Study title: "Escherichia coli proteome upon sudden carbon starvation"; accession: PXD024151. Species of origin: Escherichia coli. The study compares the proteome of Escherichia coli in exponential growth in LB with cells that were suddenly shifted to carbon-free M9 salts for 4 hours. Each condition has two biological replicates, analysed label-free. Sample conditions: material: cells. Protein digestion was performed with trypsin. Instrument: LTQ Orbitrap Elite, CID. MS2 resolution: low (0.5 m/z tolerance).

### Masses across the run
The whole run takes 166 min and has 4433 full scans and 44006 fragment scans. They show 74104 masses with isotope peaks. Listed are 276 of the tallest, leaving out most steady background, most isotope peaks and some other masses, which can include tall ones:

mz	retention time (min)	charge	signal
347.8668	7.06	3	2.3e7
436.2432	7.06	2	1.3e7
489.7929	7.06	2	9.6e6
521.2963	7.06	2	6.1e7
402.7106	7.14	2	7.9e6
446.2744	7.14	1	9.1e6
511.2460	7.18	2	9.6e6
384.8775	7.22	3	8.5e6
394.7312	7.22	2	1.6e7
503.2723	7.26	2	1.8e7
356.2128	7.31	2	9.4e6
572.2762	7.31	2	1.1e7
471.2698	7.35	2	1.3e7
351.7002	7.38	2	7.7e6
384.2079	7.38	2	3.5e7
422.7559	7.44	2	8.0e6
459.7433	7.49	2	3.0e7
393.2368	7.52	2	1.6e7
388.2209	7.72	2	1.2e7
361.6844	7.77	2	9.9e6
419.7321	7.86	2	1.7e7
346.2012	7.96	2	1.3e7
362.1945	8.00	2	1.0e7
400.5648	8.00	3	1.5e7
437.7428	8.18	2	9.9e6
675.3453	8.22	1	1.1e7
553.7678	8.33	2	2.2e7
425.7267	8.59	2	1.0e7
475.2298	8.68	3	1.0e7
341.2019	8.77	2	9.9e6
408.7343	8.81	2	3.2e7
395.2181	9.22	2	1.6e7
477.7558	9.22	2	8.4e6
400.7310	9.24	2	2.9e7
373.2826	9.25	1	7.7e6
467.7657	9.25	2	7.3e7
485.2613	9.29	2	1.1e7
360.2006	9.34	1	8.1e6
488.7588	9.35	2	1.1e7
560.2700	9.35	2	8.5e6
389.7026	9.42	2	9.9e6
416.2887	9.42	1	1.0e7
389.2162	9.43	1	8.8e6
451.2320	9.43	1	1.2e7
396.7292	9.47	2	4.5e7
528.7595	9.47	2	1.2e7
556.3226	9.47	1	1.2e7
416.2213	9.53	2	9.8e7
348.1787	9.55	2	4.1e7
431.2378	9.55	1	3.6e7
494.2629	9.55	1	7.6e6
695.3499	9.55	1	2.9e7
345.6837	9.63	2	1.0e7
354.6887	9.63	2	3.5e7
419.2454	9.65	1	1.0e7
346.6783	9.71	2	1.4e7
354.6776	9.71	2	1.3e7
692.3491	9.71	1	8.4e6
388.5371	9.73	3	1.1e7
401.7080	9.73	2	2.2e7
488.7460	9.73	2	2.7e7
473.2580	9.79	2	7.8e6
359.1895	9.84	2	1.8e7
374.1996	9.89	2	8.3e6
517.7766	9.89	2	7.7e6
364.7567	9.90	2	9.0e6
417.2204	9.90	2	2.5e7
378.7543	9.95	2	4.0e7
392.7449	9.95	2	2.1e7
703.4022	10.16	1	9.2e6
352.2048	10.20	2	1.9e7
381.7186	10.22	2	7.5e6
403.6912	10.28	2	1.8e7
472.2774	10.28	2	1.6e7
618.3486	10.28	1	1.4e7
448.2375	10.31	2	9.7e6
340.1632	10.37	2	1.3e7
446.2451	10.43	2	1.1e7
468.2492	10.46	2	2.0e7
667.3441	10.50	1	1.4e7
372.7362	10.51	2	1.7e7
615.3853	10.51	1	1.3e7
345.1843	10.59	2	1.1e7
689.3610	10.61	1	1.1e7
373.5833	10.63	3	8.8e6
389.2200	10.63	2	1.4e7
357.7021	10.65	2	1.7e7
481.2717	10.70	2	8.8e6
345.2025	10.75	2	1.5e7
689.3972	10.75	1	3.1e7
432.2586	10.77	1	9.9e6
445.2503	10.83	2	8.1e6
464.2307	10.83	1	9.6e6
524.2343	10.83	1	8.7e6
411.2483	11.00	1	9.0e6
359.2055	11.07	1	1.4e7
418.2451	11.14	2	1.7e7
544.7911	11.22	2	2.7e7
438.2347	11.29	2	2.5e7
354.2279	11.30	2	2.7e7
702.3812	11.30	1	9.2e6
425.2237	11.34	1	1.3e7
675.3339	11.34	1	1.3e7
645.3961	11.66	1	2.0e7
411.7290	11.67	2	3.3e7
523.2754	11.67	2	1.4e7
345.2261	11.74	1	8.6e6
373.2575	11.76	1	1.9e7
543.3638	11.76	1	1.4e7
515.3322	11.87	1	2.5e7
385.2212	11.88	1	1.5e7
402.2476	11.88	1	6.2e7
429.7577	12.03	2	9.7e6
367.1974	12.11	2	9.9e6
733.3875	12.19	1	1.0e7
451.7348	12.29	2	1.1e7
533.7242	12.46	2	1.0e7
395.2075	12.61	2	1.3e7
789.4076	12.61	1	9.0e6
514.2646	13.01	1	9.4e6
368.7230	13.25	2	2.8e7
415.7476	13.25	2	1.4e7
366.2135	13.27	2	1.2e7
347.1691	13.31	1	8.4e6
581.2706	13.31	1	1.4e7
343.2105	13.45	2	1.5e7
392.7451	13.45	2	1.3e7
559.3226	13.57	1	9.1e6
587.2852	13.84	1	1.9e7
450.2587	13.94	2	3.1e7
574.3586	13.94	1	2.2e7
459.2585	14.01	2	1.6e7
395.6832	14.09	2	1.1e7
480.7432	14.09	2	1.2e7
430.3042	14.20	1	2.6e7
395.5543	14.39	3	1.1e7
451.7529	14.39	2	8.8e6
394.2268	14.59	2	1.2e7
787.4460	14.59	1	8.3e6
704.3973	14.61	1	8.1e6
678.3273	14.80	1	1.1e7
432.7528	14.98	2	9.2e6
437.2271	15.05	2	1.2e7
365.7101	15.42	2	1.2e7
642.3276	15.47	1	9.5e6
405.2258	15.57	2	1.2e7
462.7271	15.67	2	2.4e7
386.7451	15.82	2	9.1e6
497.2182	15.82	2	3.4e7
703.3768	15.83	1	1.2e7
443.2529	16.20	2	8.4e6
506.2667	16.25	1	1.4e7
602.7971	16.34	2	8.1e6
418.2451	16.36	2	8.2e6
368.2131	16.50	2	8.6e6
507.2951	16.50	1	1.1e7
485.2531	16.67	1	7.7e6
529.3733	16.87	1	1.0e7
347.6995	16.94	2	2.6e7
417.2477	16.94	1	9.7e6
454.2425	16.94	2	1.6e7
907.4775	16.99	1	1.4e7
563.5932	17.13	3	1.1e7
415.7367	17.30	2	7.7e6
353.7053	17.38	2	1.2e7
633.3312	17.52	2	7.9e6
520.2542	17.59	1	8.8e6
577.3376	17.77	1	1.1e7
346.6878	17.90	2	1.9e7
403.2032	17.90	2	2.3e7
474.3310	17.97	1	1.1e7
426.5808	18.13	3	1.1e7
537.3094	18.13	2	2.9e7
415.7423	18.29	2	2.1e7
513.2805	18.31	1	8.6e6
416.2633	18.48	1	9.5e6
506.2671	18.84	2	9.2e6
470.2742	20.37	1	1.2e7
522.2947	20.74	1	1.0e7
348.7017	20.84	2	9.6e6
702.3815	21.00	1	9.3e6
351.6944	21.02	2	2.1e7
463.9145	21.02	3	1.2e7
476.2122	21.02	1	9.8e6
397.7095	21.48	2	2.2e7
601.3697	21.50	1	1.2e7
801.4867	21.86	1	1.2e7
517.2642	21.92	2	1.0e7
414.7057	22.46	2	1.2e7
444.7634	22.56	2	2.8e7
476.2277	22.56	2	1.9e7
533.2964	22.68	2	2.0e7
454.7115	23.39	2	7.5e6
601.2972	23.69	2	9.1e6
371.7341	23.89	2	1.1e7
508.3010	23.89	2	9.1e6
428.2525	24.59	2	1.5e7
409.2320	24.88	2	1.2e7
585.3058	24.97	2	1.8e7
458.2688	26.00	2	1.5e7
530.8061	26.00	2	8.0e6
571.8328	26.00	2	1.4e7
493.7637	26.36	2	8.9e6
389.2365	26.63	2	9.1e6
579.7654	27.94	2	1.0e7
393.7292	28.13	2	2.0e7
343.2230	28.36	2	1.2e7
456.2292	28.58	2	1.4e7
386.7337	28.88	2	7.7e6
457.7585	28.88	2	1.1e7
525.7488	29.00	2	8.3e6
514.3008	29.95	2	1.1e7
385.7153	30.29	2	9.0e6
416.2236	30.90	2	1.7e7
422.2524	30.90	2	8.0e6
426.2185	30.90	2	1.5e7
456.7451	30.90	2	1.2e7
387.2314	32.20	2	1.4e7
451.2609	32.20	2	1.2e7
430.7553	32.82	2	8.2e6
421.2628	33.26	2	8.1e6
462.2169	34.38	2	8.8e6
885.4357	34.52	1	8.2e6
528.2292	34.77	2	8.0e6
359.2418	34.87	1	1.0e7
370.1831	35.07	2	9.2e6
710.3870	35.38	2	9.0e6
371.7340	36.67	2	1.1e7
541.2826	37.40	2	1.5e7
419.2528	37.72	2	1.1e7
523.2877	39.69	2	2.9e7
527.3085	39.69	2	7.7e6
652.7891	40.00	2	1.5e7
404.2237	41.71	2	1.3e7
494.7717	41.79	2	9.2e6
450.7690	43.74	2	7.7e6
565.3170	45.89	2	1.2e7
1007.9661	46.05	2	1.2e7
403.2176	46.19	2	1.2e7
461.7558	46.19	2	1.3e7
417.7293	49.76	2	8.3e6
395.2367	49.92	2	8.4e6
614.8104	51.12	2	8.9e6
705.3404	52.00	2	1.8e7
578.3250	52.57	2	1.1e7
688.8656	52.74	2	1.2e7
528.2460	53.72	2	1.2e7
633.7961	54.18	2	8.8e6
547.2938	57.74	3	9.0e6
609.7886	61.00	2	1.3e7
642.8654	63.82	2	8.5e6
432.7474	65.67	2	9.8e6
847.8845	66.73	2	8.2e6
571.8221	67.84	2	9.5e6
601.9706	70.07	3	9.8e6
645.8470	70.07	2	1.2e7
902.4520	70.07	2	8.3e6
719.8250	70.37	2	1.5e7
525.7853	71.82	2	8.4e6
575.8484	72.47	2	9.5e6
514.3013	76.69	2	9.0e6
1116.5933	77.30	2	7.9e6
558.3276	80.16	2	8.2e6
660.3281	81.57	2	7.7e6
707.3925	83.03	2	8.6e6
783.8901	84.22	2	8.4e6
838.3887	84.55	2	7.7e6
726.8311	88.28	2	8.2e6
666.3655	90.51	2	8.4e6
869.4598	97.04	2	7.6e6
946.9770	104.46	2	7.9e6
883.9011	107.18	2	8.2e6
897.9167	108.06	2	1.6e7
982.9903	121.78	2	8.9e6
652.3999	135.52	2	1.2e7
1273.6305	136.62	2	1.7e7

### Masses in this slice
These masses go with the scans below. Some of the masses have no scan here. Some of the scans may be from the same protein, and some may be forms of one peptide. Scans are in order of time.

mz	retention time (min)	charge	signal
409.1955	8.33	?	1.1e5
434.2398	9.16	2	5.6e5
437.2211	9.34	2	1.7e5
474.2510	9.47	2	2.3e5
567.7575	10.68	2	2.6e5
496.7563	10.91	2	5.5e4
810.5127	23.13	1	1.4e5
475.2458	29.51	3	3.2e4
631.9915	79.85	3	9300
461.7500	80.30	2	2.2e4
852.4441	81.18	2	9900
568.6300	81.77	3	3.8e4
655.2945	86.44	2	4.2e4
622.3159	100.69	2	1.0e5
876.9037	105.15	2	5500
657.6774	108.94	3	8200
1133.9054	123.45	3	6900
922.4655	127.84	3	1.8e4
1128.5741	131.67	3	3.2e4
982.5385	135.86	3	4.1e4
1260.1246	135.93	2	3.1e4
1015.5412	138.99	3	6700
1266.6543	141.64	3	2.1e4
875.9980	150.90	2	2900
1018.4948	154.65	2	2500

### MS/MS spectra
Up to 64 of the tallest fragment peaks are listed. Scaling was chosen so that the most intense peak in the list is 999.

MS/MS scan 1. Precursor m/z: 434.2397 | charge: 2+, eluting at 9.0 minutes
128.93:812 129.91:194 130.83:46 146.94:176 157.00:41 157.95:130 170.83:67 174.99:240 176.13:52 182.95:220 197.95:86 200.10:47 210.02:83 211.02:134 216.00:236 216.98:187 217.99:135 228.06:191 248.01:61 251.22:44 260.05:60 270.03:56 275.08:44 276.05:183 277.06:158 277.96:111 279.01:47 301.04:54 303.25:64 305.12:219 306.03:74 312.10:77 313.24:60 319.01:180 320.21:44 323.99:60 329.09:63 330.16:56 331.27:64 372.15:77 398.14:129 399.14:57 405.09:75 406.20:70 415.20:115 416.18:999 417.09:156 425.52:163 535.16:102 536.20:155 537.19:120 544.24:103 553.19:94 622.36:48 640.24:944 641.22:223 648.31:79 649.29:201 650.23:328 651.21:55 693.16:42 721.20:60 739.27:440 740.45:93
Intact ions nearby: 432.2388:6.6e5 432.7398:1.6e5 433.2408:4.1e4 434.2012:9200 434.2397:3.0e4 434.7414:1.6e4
Fragment matches:
157.00	y1-H2O
157.95	y1-NH3
174.99	y1
200.10	a2
210.02	b2-H2O
211.02	b2-NH3
228.06	b2
372.15	b4
535.16	y5-H2O
536.20	y5-NH3
553.19	y5
640.24	y6
641.22	y6 iso1
693.16	b7
721.20	y7-H2O
739.27	y7
740.45	y7 iso1
Proposed peptide: KVSGSAYR, probability 98%
Protein: Lipoate-protein ligase A (lplA, P32099)

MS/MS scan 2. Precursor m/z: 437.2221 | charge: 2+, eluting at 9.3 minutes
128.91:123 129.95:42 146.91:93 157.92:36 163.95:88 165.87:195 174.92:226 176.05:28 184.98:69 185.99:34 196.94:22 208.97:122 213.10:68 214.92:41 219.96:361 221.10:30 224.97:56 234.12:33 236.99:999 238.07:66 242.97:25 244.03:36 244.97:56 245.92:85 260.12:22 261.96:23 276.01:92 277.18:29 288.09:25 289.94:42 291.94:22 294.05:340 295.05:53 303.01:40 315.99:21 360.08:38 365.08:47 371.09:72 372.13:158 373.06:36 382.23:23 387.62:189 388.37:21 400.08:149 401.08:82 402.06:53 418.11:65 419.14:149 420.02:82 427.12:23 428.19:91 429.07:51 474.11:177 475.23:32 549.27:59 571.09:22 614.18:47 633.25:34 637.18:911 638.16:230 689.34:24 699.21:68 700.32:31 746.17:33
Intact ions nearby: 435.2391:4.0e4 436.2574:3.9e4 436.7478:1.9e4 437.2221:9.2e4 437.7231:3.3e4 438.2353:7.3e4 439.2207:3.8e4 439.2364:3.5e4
Fragment matches:
174.92	y1
208.97	a2
236.99	b2
303.01	y2
360.08	y3
372.13	a3
387.62	y6^2+
400.08	b3
428.19	precursor-H2O^2+
474.11	y4
475.23	y4 iso1
571.09	b5
637.18	y5
638.16	y5 iso1
699.21	b6
700.32	b6 iso1
Proposed peptide: VHYNGQR, probability 99%
Protein: Heat shock protein 15 (hslR, P0ACH0)

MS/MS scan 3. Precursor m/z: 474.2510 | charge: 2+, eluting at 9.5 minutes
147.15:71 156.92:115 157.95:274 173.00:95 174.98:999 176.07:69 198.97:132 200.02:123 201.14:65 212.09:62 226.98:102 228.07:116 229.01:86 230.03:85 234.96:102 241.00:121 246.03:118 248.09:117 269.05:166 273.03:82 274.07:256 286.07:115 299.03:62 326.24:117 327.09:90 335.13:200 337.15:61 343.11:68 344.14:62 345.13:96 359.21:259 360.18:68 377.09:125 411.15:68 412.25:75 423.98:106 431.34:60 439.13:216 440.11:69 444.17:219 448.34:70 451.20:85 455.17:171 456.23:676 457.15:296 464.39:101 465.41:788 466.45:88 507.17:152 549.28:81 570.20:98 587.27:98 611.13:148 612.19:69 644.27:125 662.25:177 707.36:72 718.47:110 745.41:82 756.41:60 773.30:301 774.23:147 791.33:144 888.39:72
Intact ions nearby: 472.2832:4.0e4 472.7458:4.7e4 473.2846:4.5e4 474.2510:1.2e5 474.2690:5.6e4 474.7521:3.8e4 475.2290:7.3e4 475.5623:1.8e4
Fragment matches:
174.98	y1
269.05	b2-NH3
286.07	b2
343.11	y3-H2O
465.41	precursor-H2O^2+
549.28	y5
570.20	b5-NH3
587.27	b5
644.27	b6
662.25	y6
756.41	b7-NH3
773.30	b7
774.23	b7 iso1
791.33	y7
Proposed peptide: RELTSGER, probability 99%
Protein: Cytosol aminopeptidase (pepA, P68768)

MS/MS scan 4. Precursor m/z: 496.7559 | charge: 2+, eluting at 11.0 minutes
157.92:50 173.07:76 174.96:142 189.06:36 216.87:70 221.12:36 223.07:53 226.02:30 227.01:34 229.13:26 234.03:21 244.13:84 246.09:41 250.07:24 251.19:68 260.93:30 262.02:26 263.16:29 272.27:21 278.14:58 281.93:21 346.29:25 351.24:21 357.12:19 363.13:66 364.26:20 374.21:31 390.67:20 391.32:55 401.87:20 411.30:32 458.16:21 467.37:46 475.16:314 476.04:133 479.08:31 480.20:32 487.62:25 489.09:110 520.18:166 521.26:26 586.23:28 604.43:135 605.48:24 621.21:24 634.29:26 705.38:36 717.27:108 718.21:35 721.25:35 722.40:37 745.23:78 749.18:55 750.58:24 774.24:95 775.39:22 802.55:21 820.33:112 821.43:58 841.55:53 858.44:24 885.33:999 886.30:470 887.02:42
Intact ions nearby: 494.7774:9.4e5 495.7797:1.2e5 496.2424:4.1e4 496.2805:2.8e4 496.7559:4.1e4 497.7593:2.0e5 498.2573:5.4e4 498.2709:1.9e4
Fragment matches:
173.07	b2
174.96	y1
244.13	a3
489.09	y4-NH3
634.29	y5
717.27	b7
718.21	b7 iso1
721.25	y6
820.33	y7
821.43	y7 iso1
Proposed peptide: TAVSQTETR, probability 90%
Protein: Uncharacterized MFS-type transporter YfcJ (yfcJ, Q8X564)

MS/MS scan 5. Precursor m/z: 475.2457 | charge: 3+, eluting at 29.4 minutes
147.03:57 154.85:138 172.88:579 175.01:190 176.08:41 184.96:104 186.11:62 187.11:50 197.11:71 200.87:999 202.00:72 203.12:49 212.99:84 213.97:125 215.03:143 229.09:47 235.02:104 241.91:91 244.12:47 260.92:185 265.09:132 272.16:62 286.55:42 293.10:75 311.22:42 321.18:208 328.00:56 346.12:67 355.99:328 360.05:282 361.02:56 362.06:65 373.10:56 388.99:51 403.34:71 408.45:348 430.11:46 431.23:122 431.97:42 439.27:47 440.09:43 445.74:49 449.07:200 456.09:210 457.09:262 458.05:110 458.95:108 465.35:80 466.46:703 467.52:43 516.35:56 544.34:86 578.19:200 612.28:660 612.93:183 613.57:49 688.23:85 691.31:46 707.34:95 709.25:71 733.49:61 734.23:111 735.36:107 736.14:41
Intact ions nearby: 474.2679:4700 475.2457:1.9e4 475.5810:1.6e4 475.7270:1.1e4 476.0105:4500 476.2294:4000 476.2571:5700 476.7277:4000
Fragment matches: -
Proposed peptide: unidentified

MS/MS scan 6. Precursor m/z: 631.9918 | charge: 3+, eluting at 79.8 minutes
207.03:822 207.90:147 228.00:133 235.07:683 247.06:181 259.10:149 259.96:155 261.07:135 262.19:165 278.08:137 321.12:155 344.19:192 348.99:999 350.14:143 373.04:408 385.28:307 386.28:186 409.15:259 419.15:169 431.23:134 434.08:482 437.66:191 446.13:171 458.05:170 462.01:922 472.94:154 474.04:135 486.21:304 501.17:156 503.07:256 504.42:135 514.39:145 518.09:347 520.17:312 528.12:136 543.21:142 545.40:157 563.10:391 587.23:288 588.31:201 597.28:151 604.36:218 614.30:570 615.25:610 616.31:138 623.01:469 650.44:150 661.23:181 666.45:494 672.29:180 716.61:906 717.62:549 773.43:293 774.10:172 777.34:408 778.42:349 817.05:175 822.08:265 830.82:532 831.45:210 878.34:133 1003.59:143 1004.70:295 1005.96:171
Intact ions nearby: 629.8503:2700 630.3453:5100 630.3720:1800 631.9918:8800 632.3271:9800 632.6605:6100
Fragment matches:
207.03	a2
235.07	b2
321.12	a3
348.99	b3
350.14	b3 iso1
437.66	y7^2+
462.01	b4
563.10	b5
623.01	y10^2+
666.45	y11^2+
716.61	y12^2+
773.43	y13^2+
777.34	y6
830.82	y14^2+
Proposed peptide: AYNLTSVRDPNEM[+15.9949]LVR, probability 99%
Protein: Ribosomal RNA small subunit methyltransferase G (rsmG, P0A6U7)

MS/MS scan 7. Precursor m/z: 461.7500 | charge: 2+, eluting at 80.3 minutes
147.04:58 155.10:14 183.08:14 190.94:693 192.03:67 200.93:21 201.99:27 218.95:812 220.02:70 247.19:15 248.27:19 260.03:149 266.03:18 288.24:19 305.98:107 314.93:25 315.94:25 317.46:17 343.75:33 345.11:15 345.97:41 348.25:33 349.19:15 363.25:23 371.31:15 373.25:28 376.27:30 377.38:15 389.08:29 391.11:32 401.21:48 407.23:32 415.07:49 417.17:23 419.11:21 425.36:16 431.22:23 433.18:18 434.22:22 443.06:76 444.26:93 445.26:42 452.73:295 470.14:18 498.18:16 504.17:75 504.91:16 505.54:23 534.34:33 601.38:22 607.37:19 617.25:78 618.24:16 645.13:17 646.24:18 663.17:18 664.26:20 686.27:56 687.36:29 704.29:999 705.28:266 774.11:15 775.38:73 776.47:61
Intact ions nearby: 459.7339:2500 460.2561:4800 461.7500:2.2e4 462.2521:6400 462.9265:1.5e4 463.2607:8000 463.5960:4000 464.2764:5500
Fragment matches:
147.04	y1
190.94	a2
200.93	b2-H2O
218.95	b2
260.03	y2
305.98	b3
389.08	y3
401.21	b4-H2O
419.11	b4
452.73	precursor-H2O^2+
504.17	y4
534.34	b5
617.25	y5
618.24	y5 iso1
686.27	y6-H2O
704.29	y6
705.28	y6 iso1
775.38	y7
Proposed peptide: FASLDELK, probability 99%
Protein: Bifunctional riboflavin kinase/FMN adenylyltransferase (ribF, P0AG42)

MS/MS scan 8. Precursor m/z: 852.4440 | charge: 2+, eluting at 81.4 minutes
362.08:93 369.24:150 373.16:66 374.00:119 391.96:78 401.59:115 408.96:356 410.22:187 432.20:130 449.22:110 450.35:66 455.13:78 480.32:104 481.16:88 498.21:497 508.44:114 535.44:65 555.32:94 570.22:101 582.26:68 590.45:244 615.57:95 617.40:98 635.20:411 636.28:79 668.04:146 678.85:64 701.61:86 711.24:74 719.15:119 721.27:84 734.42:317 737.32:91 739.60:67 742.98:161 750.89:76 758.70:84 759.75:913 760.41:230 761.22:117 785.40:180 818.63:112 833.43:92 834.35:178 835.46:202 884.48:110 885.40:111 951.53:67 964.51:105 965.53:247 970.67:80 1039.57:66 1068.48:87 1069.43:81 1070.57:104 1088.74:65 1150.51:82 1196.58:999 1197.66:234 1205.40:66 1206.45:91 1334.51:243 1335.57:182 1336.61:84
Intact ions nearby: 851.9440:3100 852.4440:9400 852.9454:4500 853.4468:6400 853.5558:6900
Fragment matches:
362.08	y4
369.24	b4
432.20	y5-NH3
449.22	y5
535.44	b6-H2O
635.20	y7
636.28	y7 iso1
668.04	y14^2+
721.27	b8-H2O
734.42	y8
739.60	b8
750.89	y16-H2O^2+
759.75	y16^2+
833.43	y9
951.53	b10-H2O
964.51	y10
1068.48	b11
1150.51	y12
1334.51	y14
1335.57	y14 iso1
Proposed peptide: IAPSPSSVMVVGESGTGK as its M+1 isotope, probability 90%; or MNYVPEPEKIEAGVK, probability 5%
Protein: Putative uric acid sigma-54-dependent transcriptional regulator UacR (uacR, Q46802)

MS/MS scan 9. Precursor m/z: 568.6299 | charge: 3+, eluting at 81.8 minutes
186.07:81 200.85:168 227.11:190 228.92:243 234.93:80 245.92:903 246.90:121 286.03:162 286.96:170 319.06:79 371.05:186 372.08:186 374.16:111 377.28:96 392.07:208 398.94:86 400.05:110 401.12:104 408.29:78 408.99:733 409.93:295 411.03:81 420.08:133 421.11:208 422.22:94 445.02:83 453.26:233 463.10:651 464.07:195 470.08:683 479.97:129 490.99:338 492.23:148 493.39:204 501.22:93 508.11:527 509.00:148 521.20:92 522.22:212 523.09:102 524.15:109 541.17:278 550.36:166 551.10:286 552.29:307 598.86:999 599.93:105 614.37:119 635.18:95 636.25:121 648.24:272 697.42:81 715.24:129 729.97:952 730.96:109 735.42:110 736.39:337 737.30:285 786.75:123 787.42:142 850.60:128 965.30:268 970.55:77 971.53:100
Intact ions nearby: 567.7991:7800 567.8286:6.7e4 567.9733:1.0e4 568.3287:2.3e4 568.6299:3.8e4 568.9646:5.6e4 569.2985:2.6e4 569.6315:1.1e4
Fragment matches:
228.92	b2-NH3 or y2-NH3
245.92	y2 or b2
374.16	y4
392.07	b3-NH3
408.99	b3
490.99	b4-NH3
508.11	b4
509.00	b4 iso1
550.36	y10^2+
598.86	y11^2+
648.24	y12^2+
729.97	y13^2+ or b13^2+
786.75	y14^2+
970.55	y9
Proposed peptide: MNYVPEPEKIEAGVK, probability 99%
Protein: Valine--pyruvate aminotransferase (avtA, P09053)

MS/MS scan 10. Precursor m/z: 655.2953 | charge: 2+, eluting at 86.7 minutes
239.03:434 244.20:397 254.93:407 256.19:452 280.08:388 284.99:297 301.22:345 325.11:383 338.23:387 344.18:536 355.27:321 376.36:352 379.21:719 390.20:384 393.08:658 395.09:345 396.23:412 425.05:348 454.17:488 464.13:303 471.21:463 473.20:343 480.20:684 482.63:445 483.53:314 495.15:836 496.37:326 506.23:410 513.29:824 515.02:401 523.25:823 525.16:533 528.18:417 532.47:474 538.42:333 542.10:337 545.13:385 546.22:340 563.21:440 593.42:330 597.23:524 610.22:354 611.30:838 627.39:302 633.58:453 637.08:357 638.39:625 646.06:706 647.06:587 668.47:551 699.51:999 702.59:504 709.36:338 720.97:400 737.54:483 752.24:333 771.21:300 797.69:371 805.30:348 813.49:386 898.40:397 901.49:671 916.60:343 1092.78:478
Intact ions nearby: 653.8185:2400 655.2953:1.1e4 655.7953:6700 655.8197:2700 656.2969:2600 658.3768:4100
Fragment matches: -
Proposed peptide: unassigned

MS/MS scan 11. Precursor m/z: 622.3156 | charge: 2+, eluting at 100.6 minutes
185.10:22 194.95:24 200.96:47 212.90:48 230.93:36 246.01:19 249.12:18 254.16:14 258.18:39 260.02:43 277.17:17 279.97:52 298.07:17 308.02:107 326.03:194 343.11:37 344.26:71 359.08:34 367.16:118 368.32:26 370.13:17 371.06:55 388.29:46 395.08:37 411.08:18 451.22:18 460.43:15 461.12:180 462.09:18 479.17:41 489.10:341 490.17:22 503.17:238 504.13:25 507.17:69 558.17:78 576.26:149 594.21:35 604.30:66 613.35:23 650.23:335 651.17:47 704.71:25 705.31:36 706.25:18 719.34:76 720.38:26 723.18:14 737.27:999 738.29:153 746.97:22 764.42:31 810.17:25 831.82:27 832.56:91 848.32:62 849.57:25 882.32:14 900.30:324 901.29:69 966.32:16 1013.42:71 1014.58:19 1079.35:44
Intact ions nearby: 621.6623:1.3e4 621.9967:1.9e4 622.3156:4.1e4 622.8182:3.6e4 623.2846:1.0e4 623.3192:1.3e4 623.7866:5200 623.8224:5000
Fragment matches:
212.90	b2-H2O
230.93	b2
260.02	y2
326.03	b3-H2O
370.13	y3-H2O
388.29	y3
479.17	a4
489.10	b4-H2O
503.17	y4
504.13	y4 iso1
507.17	b4
576.26	b5-H2O
594.21	b5
613.35	precursor-H2O^2+
650.23	y5
651.17	y5 iso1
719.34	y6-H2O
720.38	y6-H2O iso1
737.27	y6
738.29	y6 iso1
882.32	y7-H2O
900.30	y7
901.29	y7 iso1
966.32	b8-H2O
1013.42	y8
1014.58	y8 iso1
1079.35	b9-H2O
Proposed peptide: ETLYSFDQLK, probability 99%
Protein: Cytosol aminopeptidase (pepA, P68768)

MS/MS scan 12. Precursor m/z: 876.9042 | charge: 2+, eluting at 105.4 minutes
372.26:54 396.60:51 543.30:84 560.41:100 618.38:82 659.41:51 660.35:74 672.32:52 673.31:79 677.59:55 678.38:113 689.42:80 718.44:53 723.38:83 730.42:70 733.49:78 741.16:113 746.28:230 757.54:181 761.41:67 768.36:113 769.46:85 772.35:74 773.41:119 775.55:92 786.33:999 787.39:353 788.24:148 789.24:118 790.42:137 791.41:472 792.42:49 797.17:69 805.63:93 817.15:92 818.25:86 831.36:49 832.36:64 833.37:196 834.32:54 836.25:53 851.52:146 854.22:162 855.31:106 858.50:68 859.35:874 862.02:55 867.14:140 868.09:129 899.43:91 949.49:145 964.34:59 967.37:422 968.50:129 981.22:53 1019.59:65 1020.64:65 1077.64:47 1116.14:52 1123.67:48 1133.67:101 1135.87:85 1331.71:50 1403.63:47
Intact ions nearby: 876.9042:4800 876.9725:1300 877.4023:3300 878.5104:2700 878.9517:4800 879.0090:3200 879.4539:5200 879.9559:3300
Fragment matches: -
Proposed peptide: no confident match

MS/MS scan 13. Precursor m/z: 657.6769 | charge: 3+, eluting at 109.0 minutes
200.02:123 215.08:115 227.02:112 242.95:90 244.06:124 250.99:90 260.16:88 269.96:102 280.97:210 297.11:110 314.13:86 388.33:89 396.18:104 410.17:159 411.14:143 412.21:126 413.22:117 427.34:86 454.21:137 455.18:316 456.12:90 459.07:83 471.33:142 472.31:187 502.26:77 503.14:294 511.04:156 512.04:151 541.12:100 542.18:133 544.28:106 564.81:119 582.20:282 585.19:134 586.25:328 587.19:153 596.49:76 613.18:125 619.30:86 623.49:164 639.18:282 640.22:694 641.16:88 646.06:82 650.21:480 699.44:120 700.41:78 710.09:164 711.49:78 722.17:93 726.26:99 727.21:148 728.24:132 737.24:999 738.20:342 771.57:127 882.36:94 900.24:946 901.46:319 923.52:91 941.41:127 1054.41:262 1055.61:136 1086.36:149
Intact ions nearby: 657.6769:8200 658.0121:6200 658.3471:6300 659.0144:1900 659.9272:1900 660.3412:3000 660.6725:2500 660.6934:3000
Compared with scan 11, the neutral mass is about 727.39 Da heavier. The peaks in common include scan 11's y2, y3, y4, y5, y6 and y7.
Fragment matches:
200.02	b2
260.16	y2
280.97	b3-H2O
388.33	y3
410.17	b4-H2O
503.14	y4
511.04	b5-H2O
582.20	b6-H2O
650.21	y5
711.49	b7-NH3
722.17	y12^2+
737.24	y6
738.20	y6 iso1
882.36	y7-H2O
900.24	y7
Proposed peptide: QAVETAKETLYSFDQLK, probability 99%
Protein: Cytosol aminopeptidase (pepA, P68768)

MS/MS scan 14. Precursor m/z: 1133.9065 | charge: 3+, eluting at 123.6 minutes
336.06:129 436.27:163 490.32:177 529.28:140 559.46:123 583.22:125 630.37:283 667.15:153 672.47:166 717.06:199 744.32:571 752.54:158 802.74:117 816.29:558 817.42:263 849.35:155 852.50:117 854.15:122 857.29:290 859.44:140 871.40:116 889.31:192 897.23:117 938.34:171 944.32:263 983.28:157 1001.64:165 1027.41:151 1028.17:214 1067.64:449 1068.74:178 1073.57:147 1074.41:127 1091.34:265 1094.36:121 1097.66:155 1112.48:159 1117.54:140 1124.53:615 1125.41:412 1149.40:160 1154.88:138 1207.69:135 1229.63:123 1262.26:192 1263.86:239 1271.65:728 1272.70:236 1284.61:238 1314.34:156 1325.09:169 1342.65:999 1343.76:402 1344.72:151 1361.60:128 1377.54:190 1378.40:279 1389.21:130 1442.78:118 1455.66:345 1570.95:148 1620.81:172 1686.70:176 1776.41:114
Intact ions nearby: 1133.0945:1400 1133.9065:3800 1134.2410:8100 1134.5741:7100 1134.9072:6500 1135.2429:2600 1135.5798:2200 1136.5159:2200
Fragment matches:
559.46	y5
630.37	y6
717.06	b7
744.32	y7
816.29	b8
817.42	b8 iso1
849.35	b16-H2O^2+
857.29	y8
944.32	b9
1067.64	y10
1068.74	y10 iso1
1091.34	b10
1117.54	y21-H2O^2+
1124.53	y11
1125.41	y11 iso1
1154.88	y22^2+
1271.65	y12
1272.70	y12 iso1
1342.65	y13
1343.76	y13 iso1
1377.54	y26^2+
1455.66	y14
1570.95	y15
Proposed peptide: LGEAM[+15.9949]QAVQFGNPAERNDIAM[+15.9949]GPLINAAALER, probability 99%
Protein: Lactaldehyde dehydrogenase (aldA, P25553)

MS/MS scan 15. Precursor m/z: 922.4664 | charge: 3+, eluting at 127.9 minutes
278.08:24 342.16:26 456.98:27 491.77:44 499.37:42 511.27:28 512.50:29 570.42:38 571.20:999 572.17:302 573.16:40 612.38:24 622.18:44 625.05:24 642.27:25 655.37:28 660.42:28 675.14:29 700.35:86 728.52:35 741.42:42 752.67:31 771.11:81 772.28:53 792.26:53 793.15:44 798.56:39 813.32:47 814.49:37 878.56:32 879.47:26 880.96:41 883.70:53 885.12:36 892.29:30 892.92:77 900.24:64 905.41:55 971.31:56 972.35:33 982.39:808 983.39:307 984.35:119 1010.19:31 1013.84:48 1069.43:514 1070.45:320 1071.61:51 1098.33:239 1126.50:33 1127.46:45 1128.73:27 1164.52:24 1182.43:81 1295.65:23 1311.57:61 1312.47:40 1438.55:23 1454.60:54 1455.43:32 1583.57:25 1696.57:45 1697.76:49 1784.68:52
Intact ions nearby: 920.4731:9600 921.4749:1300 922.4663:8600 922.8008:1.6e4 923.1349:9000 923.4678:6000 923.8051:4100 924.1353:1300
Fragment matches:
491.77	y8^2+
982.39	y8
1069.43	y9
1070.45	y9 iso1
1098.33	b10
1164.52	y10-H2O
1182.43	y10
1311.57	y11
1312.47	y11 iso1
1454.60	b13
1455.43	b13 iso1
1583.57	b14
Proposed peptide: QSLSKVLLNDKNNELSDGTNFWDK, probability 90%
Protein: Protease ElaD (elaD, Q8XCY9)

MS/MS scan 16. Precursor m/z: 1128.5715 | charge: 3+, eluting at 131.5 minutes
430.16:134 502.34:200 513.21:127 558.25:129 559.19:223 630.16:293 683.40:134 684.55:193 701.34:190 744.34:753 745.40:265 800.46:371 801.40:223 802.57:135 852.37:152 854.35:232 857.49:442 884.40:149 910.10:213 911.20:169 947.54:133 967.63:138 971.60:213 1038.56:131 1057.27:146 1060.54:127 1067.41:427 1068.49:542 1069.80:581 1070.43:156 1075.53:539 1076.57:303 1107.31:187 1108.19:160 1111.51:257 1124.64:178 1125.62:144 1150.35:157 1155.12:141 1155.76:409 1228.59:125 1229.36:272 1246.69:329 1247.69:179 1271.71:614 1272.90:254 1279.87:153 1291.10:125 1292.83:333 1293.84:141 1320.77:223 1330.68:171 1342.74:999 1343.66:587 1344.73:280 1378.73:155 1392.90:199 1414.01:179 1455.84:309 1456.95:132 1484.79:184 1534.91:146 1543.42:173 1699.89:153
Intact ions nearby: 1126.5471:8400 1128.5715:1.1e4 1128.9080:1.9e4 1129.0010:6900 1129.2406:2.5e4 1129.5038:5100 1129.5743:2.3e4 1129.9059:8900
Against scan 14, the neutral mass is about 16.01 Da lighter. The peaks in common include that scan's y5, y7, y8, y11, y12, y13, y14 and y22^2+. Moved by the same mass: scan 14's b7 to 701.34, b8 to 800.46, b10 to 1075.53.
Fragment matches:
502.34	b5
559.19	y5
630.16	b6
683.40	b7-H2O
701.34	b7
744.34	y7
745.40	y7 iso1
800.46	b8
801.40	b8 iso1
857.49	y8
1057.27	b20^2+
1060.54	y20-H2O^2+
1069.80	y20^2+
1075.53	b10
1076.57	b10 iso1
1124.64	y11
1125.62	y11 iso1
1155.12	y22^2+
1228.59	y23^2+ or b12-H2O
1246.69	b12
1247.69	b12 iso1
1271.71	y12
1272.90	y12 iso1
1292.83	y24^2+
1320.77	b25^2+
1342.74	y13
1455.84	y14
1456.95	y14 iso1
1699.89	b16
Proposed peptide: LGEAMQAVQFGNPAERNDIAM[+15.9949]GPLINAAALER, probability 99%
Protein: Lactaldehyde dehydrogenase (aldA, P25553)

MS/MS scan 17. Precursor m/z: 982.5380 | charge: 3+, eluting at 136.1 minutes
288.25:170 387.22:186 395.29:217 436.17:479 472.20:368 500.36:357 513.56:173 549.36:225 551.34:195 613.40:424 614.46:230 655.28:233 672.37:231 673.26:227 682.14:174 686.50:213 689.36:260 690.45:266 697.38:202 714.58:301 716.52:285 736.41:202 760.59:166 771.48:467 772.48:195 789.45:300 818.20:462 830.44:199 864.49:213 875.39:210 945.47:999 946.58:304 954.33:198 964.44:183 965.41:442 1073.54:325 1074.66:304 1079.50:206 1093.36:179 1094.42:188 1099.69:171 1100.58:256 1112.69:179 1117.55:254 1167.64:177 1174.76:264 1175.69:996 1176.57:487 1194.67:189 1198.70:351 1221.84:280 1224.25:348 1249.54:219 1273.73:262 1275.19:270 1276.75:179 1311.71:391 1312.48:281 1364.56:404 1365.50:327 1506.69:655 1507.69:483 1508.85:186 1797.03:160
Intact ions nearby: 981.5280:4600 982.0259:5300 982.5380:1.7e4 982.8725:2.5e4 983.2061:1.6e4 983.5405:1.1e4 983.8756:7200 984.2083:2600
Fragment matches:
288.25	a3
387.22	b4
436.17	y4
500.36	b5
549.36	y5
613.40	b6
686.50	a7
714.58	b7
716.52	y7-H2O
771.48	b8
772.48	b8 iso1
818.20	y15^2+
830.44	y8-H2O
945.47	y9
946.58	y9 iso1
1099.69	b11
1198.70	b12
1311.71	b13
1364.56	y26^2+ or b26^2+
1506.69	y14
1507.69	y14 iso1
Proposed peptide: M[+15.9949]APALLTGNTIVIKPSEFTPNNAIAFAK, probability 90%
Protein: Lactaldehyde dehydrogenase (aldA, P25553)

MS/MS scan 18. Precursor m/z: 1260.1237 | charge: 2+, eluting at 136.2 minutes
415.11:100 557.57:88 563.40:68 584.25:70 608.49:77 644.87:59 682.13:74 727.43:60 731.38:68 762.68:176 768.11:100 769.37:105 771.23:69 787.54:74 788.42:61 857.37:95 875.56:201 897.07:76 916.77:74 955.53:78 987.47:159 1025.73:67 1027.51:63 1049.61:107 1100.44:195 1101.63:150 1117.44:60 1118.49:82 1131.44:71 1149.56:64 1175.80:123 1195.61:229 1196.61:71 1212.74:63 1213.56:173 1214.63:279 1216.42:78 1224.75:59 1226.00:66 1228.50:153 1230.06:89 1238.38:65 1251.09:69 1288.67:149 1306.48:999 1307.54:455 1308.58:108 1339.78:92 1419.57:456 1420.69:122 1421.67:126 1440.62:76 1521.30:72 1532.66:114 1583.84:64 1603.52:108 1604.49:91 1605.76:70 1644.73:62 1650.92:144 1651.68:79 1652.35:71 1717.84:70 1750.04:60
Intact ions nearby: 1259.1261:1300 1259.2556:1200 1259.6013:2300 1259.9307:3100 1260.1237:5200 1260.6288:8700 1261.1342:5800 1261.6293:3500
Fragment matches:
415.11	y4-NH3
771.23	y7-NH3
987.47	b9
1100.44	b10
1101.63	b10 iso1
1195.61	b11-H2O
1196.61	b11-H2O iso1
1213.56	b11
1251.09	precursor-H2O^2+
1306.48	y11
1307.54	y11 iso1
1419.57	y12
1420.69	y12 iso1
1421.67	b13-H2O
1532.66	y13
1603.52	y14
1604.49	y14 iso1
Proposed peptide: GQM[+15.9949]PEDEIALLPEEYQVESVVK, probability 60%
Protein: Ribosomal RNA small subunit methyltransferase G (rsmG, P0A6U7), if the peptide is right

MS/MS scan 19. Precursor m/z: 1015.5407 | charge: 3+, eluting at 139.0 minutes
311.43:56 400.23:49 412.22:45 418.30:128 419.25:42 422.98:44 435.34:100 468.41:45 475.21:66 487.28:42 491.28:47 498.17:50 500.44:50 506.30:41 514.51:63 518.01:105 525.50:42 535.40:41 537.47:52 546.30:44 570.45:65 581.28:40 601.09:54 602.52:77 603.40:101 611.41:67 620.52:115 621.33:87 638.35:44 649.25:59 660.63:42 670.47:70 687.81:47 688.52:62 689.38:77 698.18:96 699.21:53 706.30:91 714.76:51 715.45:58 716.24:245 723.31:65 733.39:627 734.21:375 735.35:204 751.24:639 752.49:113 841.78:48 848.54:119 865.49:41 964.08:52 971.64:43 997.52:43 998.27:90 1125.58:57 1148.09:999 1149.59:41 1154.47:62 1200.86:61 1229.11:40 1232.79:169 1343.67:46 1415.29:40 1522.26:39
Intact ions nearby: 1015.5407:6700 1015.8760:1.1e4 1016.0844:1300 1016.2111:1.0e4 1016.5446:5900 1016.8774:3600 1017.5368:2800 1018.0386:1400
Fragment matches:
400.23	b4-H2O
418.30	b4
419.25	b4 iso1
620.52	b6-H2O
638.35	b6
688.52	b14^2+
733.39	y21^3+ or b7-H2O
751.24	b7
848.54	b8
1148.09	y22^2+
1232.79	y24^2+
1415.29	y27^2+
Proposed peptide: TNSDYGIPTLNGAALLTGINDDALKQQIK, probability 60%
Protein: Putative phosphotransferase enzyme IIB component SgcB (sgcB, P58035), if the peptide is right

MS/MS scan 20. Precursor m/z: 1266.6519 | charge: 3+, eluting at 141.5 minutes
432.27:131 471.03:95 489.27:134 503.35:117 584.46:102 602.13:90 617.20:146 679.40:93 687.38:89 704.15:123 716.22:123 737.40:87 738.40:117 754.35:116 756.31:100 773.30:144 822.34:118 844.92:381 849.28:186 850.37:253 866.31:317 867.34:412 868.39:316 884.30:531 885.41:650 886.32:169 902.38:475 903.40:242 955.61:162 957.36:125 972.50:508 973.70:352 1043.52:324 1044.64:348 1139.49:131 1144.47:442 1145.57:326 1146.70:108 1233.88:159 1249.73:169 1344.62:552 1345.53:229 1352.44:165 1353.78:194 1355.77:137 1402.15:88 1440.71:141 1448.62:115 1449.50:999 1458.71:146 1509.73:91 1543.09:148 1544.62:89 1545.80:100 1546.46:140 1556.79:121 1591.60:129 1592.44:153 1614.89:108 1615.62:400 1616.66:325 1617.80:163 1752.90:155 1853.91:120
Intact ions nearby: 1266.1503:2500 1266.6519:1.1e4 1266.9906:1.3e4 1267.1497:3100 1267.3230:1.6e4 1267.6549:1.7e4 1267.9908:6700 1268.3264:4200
Fragment matches:
432.27	y3
471.03	b4-H2O
489.27	b4
503.35	y4
617.20	y5
716.22	y6
884.30	b8-H2O
885.41	b8-NH3
886.32	b8-NH3 iso1
902.38	b8
903.40	b8 iso1
972.50	y8
1043.52	y9
1144.47	y10
1145.57	y10 iso1
1344.62	y12
1345.53	y12 iso1
1353.78	b12
1440.71	y13-NH3
1448.62	y26^2+
1509.73	b13
1544.62	y14
1545.80	y14 iso1
1591.60	b29^2+
1615.62	y15
1616.66	y15 iso1
Proposed peptide: TSNWAQTLPPEQRPTFTQVASLAETAQQVNAVWK, probability 90%
Protein: Pyridoxal phosphate phosphatase YbhA (ybhA, P21829)

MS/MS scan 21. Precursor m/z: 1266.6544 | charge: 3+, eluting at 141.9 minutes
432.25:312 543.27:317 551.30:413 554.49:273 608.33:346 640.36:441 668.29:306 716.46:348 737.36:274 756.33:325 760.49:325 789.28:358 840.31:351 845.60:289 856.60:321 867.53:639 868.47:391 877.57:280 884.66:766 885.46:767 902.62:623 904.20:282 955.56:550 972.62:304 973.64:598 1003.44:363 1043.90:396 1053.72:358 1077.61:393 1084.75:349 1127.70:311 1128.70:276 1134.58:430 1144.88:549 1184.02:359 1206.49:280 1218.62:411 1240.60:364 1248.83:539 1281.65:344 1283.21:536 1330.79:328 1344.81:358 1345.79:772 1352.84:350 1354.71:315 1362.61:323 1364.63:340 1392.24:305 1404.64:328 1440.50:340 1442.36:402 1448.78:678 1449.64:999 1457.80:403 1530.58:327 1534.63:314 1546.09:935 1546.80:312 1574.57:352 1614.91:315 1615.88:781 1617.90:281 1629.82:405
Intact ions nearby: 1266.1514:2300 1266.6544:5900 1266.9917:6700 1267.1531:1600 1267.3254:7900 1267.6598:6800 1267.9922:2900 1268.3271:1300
Same precursor as scan 20 and at about the same time. The peaks in common include scan 20's b8, y3, y6, y9, y10, y12, y15 and y26^2+.
Fragment matches:
432.25	y3
716.46	y6
845.60	b15-H2O^2+
902.62	b8
972.62	y8 or y18^2+
1043.90	y9
1127.70	b20^2+
1144.88	y10
1344.81	y12
1448.78	y26^2+
1457.80	y13
1615.88	y15
Proposed peptide: TSNWAQTLPPEQRPTFTQVASLAETAQQVNAVWK, probability 90%
Protein: Pyridoxal phosphate phosphatase YbhA (ybhA, P21829)

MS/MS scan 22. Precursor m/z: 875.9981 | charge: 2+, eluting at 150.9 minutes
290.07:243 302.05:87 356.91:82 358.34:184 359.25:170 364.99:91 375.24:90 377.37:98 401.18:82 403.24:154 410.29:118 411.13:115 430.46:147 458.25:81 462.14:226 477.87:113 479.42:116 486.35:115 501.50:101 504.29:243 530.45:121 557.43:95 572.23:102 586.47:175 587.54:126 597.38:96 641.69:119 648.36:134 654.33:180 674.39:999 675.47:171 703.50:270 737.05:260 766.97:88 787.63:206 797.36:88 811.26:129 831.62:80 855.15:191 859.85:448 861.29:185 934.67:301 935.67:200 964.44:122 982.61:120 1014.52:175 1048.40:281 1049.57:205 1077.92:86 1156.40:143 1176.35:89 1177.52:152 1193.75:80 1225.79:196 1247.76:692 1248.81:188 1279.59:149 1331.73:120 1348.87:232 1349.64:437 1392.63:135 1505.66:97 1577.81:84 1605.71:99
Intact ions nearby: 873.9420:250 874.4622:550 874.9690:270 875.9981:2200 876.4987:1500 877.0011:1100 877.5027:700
Fragment matches:
290.07	b3
375.24	a4
403.24	b4
486.35	b5-H2O
504.29	b5
557.43	b6-H2O
674.39	y6
703.50	b7
766.97	y14^2+
787.63	y7
934.67	y8
935.67	y8 iso1
964.44	b9
1048.40	y9
1049.57	y9 iso1
1247.76	y11
1248.81	y11 iso1
1279.59	b12
1331.73	y12-NH3
1348.87	y12
1392.63	b13
1505.66	b14
Proposed peptide: FAALTAQNFISDLLVK, probability 99%
Protein: Bifunctional riboflavin kinase/FMN adenylyltransferase (ribF, P0AG42)

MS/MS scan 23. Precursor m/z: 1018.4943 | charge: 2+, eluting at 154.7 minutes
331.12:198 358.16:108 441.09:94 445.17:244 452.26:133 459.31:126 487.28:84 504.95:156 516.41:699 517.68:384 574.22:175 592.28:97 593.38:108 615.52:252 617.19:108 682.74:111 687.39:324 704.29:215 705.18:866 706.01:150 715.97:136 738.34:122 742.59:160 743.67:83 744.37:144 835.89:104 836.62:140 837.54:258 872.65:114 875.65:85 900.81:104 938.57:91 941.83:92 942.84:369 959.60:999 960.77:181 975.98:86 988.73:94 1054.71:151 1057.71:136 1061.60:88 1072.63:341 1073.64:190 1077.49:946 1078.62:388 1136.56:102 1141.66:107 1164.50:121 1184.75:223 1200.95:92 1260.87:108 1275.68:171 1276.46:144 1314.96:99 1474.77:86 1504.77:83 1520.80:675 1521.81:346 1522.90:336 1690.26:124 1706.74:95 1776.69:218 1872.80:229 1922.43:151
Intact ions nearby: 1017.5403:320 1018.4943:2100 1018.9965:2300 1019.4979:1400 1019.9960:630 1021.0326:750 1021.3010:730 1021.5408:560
Fragment matches:
331.12	y3
358.16	b3-H2O
445.17	b4-H2O
459.31	y4
516.41	y5
574.22	b5-H2O
592.28	b5
615.52	y6
687.39	b6-H2O
705.18	b6
706.01	b6 iso1
872.65	y8
959.60	y9
960.77	y9 iso1
1054.71	y10-H2O
1072.63	y10
1073.64	y10 iso1
1077.49	b9
1078.62	b9 iso1
1136.56	a10
1164.50	b10
1275.68	b11-H2O
1520.80	b13
1521.81	b13 iso1
1776.69	b16
1872.80	b17-NH3
Proposed peptide: [+27.9949]-MTDSELMQLSEQVGQALK, probability 90%
Protein: Nicotinamide-nucleotide amidohydrolase PncC (pncC, P0A6G3)

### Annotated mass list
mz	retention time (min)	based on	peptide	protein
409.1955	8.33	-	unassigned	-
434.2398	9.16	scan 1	KVSGSAYR	lplA
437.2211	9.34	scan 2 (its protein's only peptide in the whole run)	VHYNGQR	hslR (rests on one peptide)
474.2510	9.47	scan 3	RELTSGER	pepA
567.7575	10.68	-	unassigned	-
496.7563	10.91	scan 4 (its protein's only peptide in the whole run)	TAVSQTETR	yfcJ (rests on one peptide)
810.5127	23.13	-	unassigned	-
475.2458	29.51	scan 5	unassigned	-
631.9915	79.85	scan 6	AYNLTSVRDPNEM[+15.9949]LVR	rsmG
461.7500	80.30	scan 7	FASLDELK	ribF
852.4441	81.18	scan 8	IAPSPSSVMVVGESGTGK as its M+1 isotope	uacR
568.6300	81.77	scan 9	MNYVPEPEKIEAGVK	avtA
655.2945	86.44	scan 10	unassigned	-
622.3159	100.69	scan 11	ETLYSFDQLK	pepA
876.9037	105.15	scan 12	unassigned	-
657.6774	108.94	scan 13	QAVETAKETLYSFDQLK	pepA
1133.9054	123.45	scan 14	LGEAM[+15.9949]QAVQFGNPAERNDIAM[+15.9949]GPLINAAALER	aldA
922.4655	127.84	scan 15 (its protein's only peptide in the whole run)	QSLSKVLLNDKNNELSDGTNFWDK	elaD (rests on one peptide)
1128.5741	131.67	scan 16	LGEAMQAVQFGNPAERNDIAM[+15.9949]GPLINAAALER	aldA
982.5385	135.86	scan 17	M[+15.9949]APALLTGNTIVIKPSEFTPNNAIAFAK	aldA
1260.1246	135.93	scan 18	GQM[+15.9949]PEDEIALLPEEYQVESVVK (uncertain)	rsmG, if the peptide is right
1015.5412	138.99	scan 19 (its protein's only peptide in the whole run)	TNSDYGIPTLNGAALLTGINDDALKQQIK (uncertain)	sgcB, if the peptide is right (rests on one peptide)
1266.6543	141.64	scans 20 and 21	TSNWAQTLPPEQRPTFTQVASLAETAQQVNAVWK	ybhA
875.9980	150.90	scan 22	FAALTAQNFISDLLVK	ribF
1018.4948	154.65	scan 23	[+27.9949]-MTDSELMQLSEQVGQALK	pncC

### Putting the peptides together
- Scans 3, 11 and 13: 3 peptides of Cytosol aminopeptidase (pepA, P68768). These scans cover residues 128-144 and 165-172 of its 503 residues.
- Scans 7 and 22: 2 peptides of Bifunctional riboflavin kinase/FMN adenylyltransferase (ribF, P0AG42). These scans cover residues 99-114 and 286-293 of its 313 residues.
- Scans 14, 16 and 17: 2 peptides of Lactaldehyde dehydrogenase (aldA, P25553). These scans cover residues 163-190 and 305-336 of its 479 residues.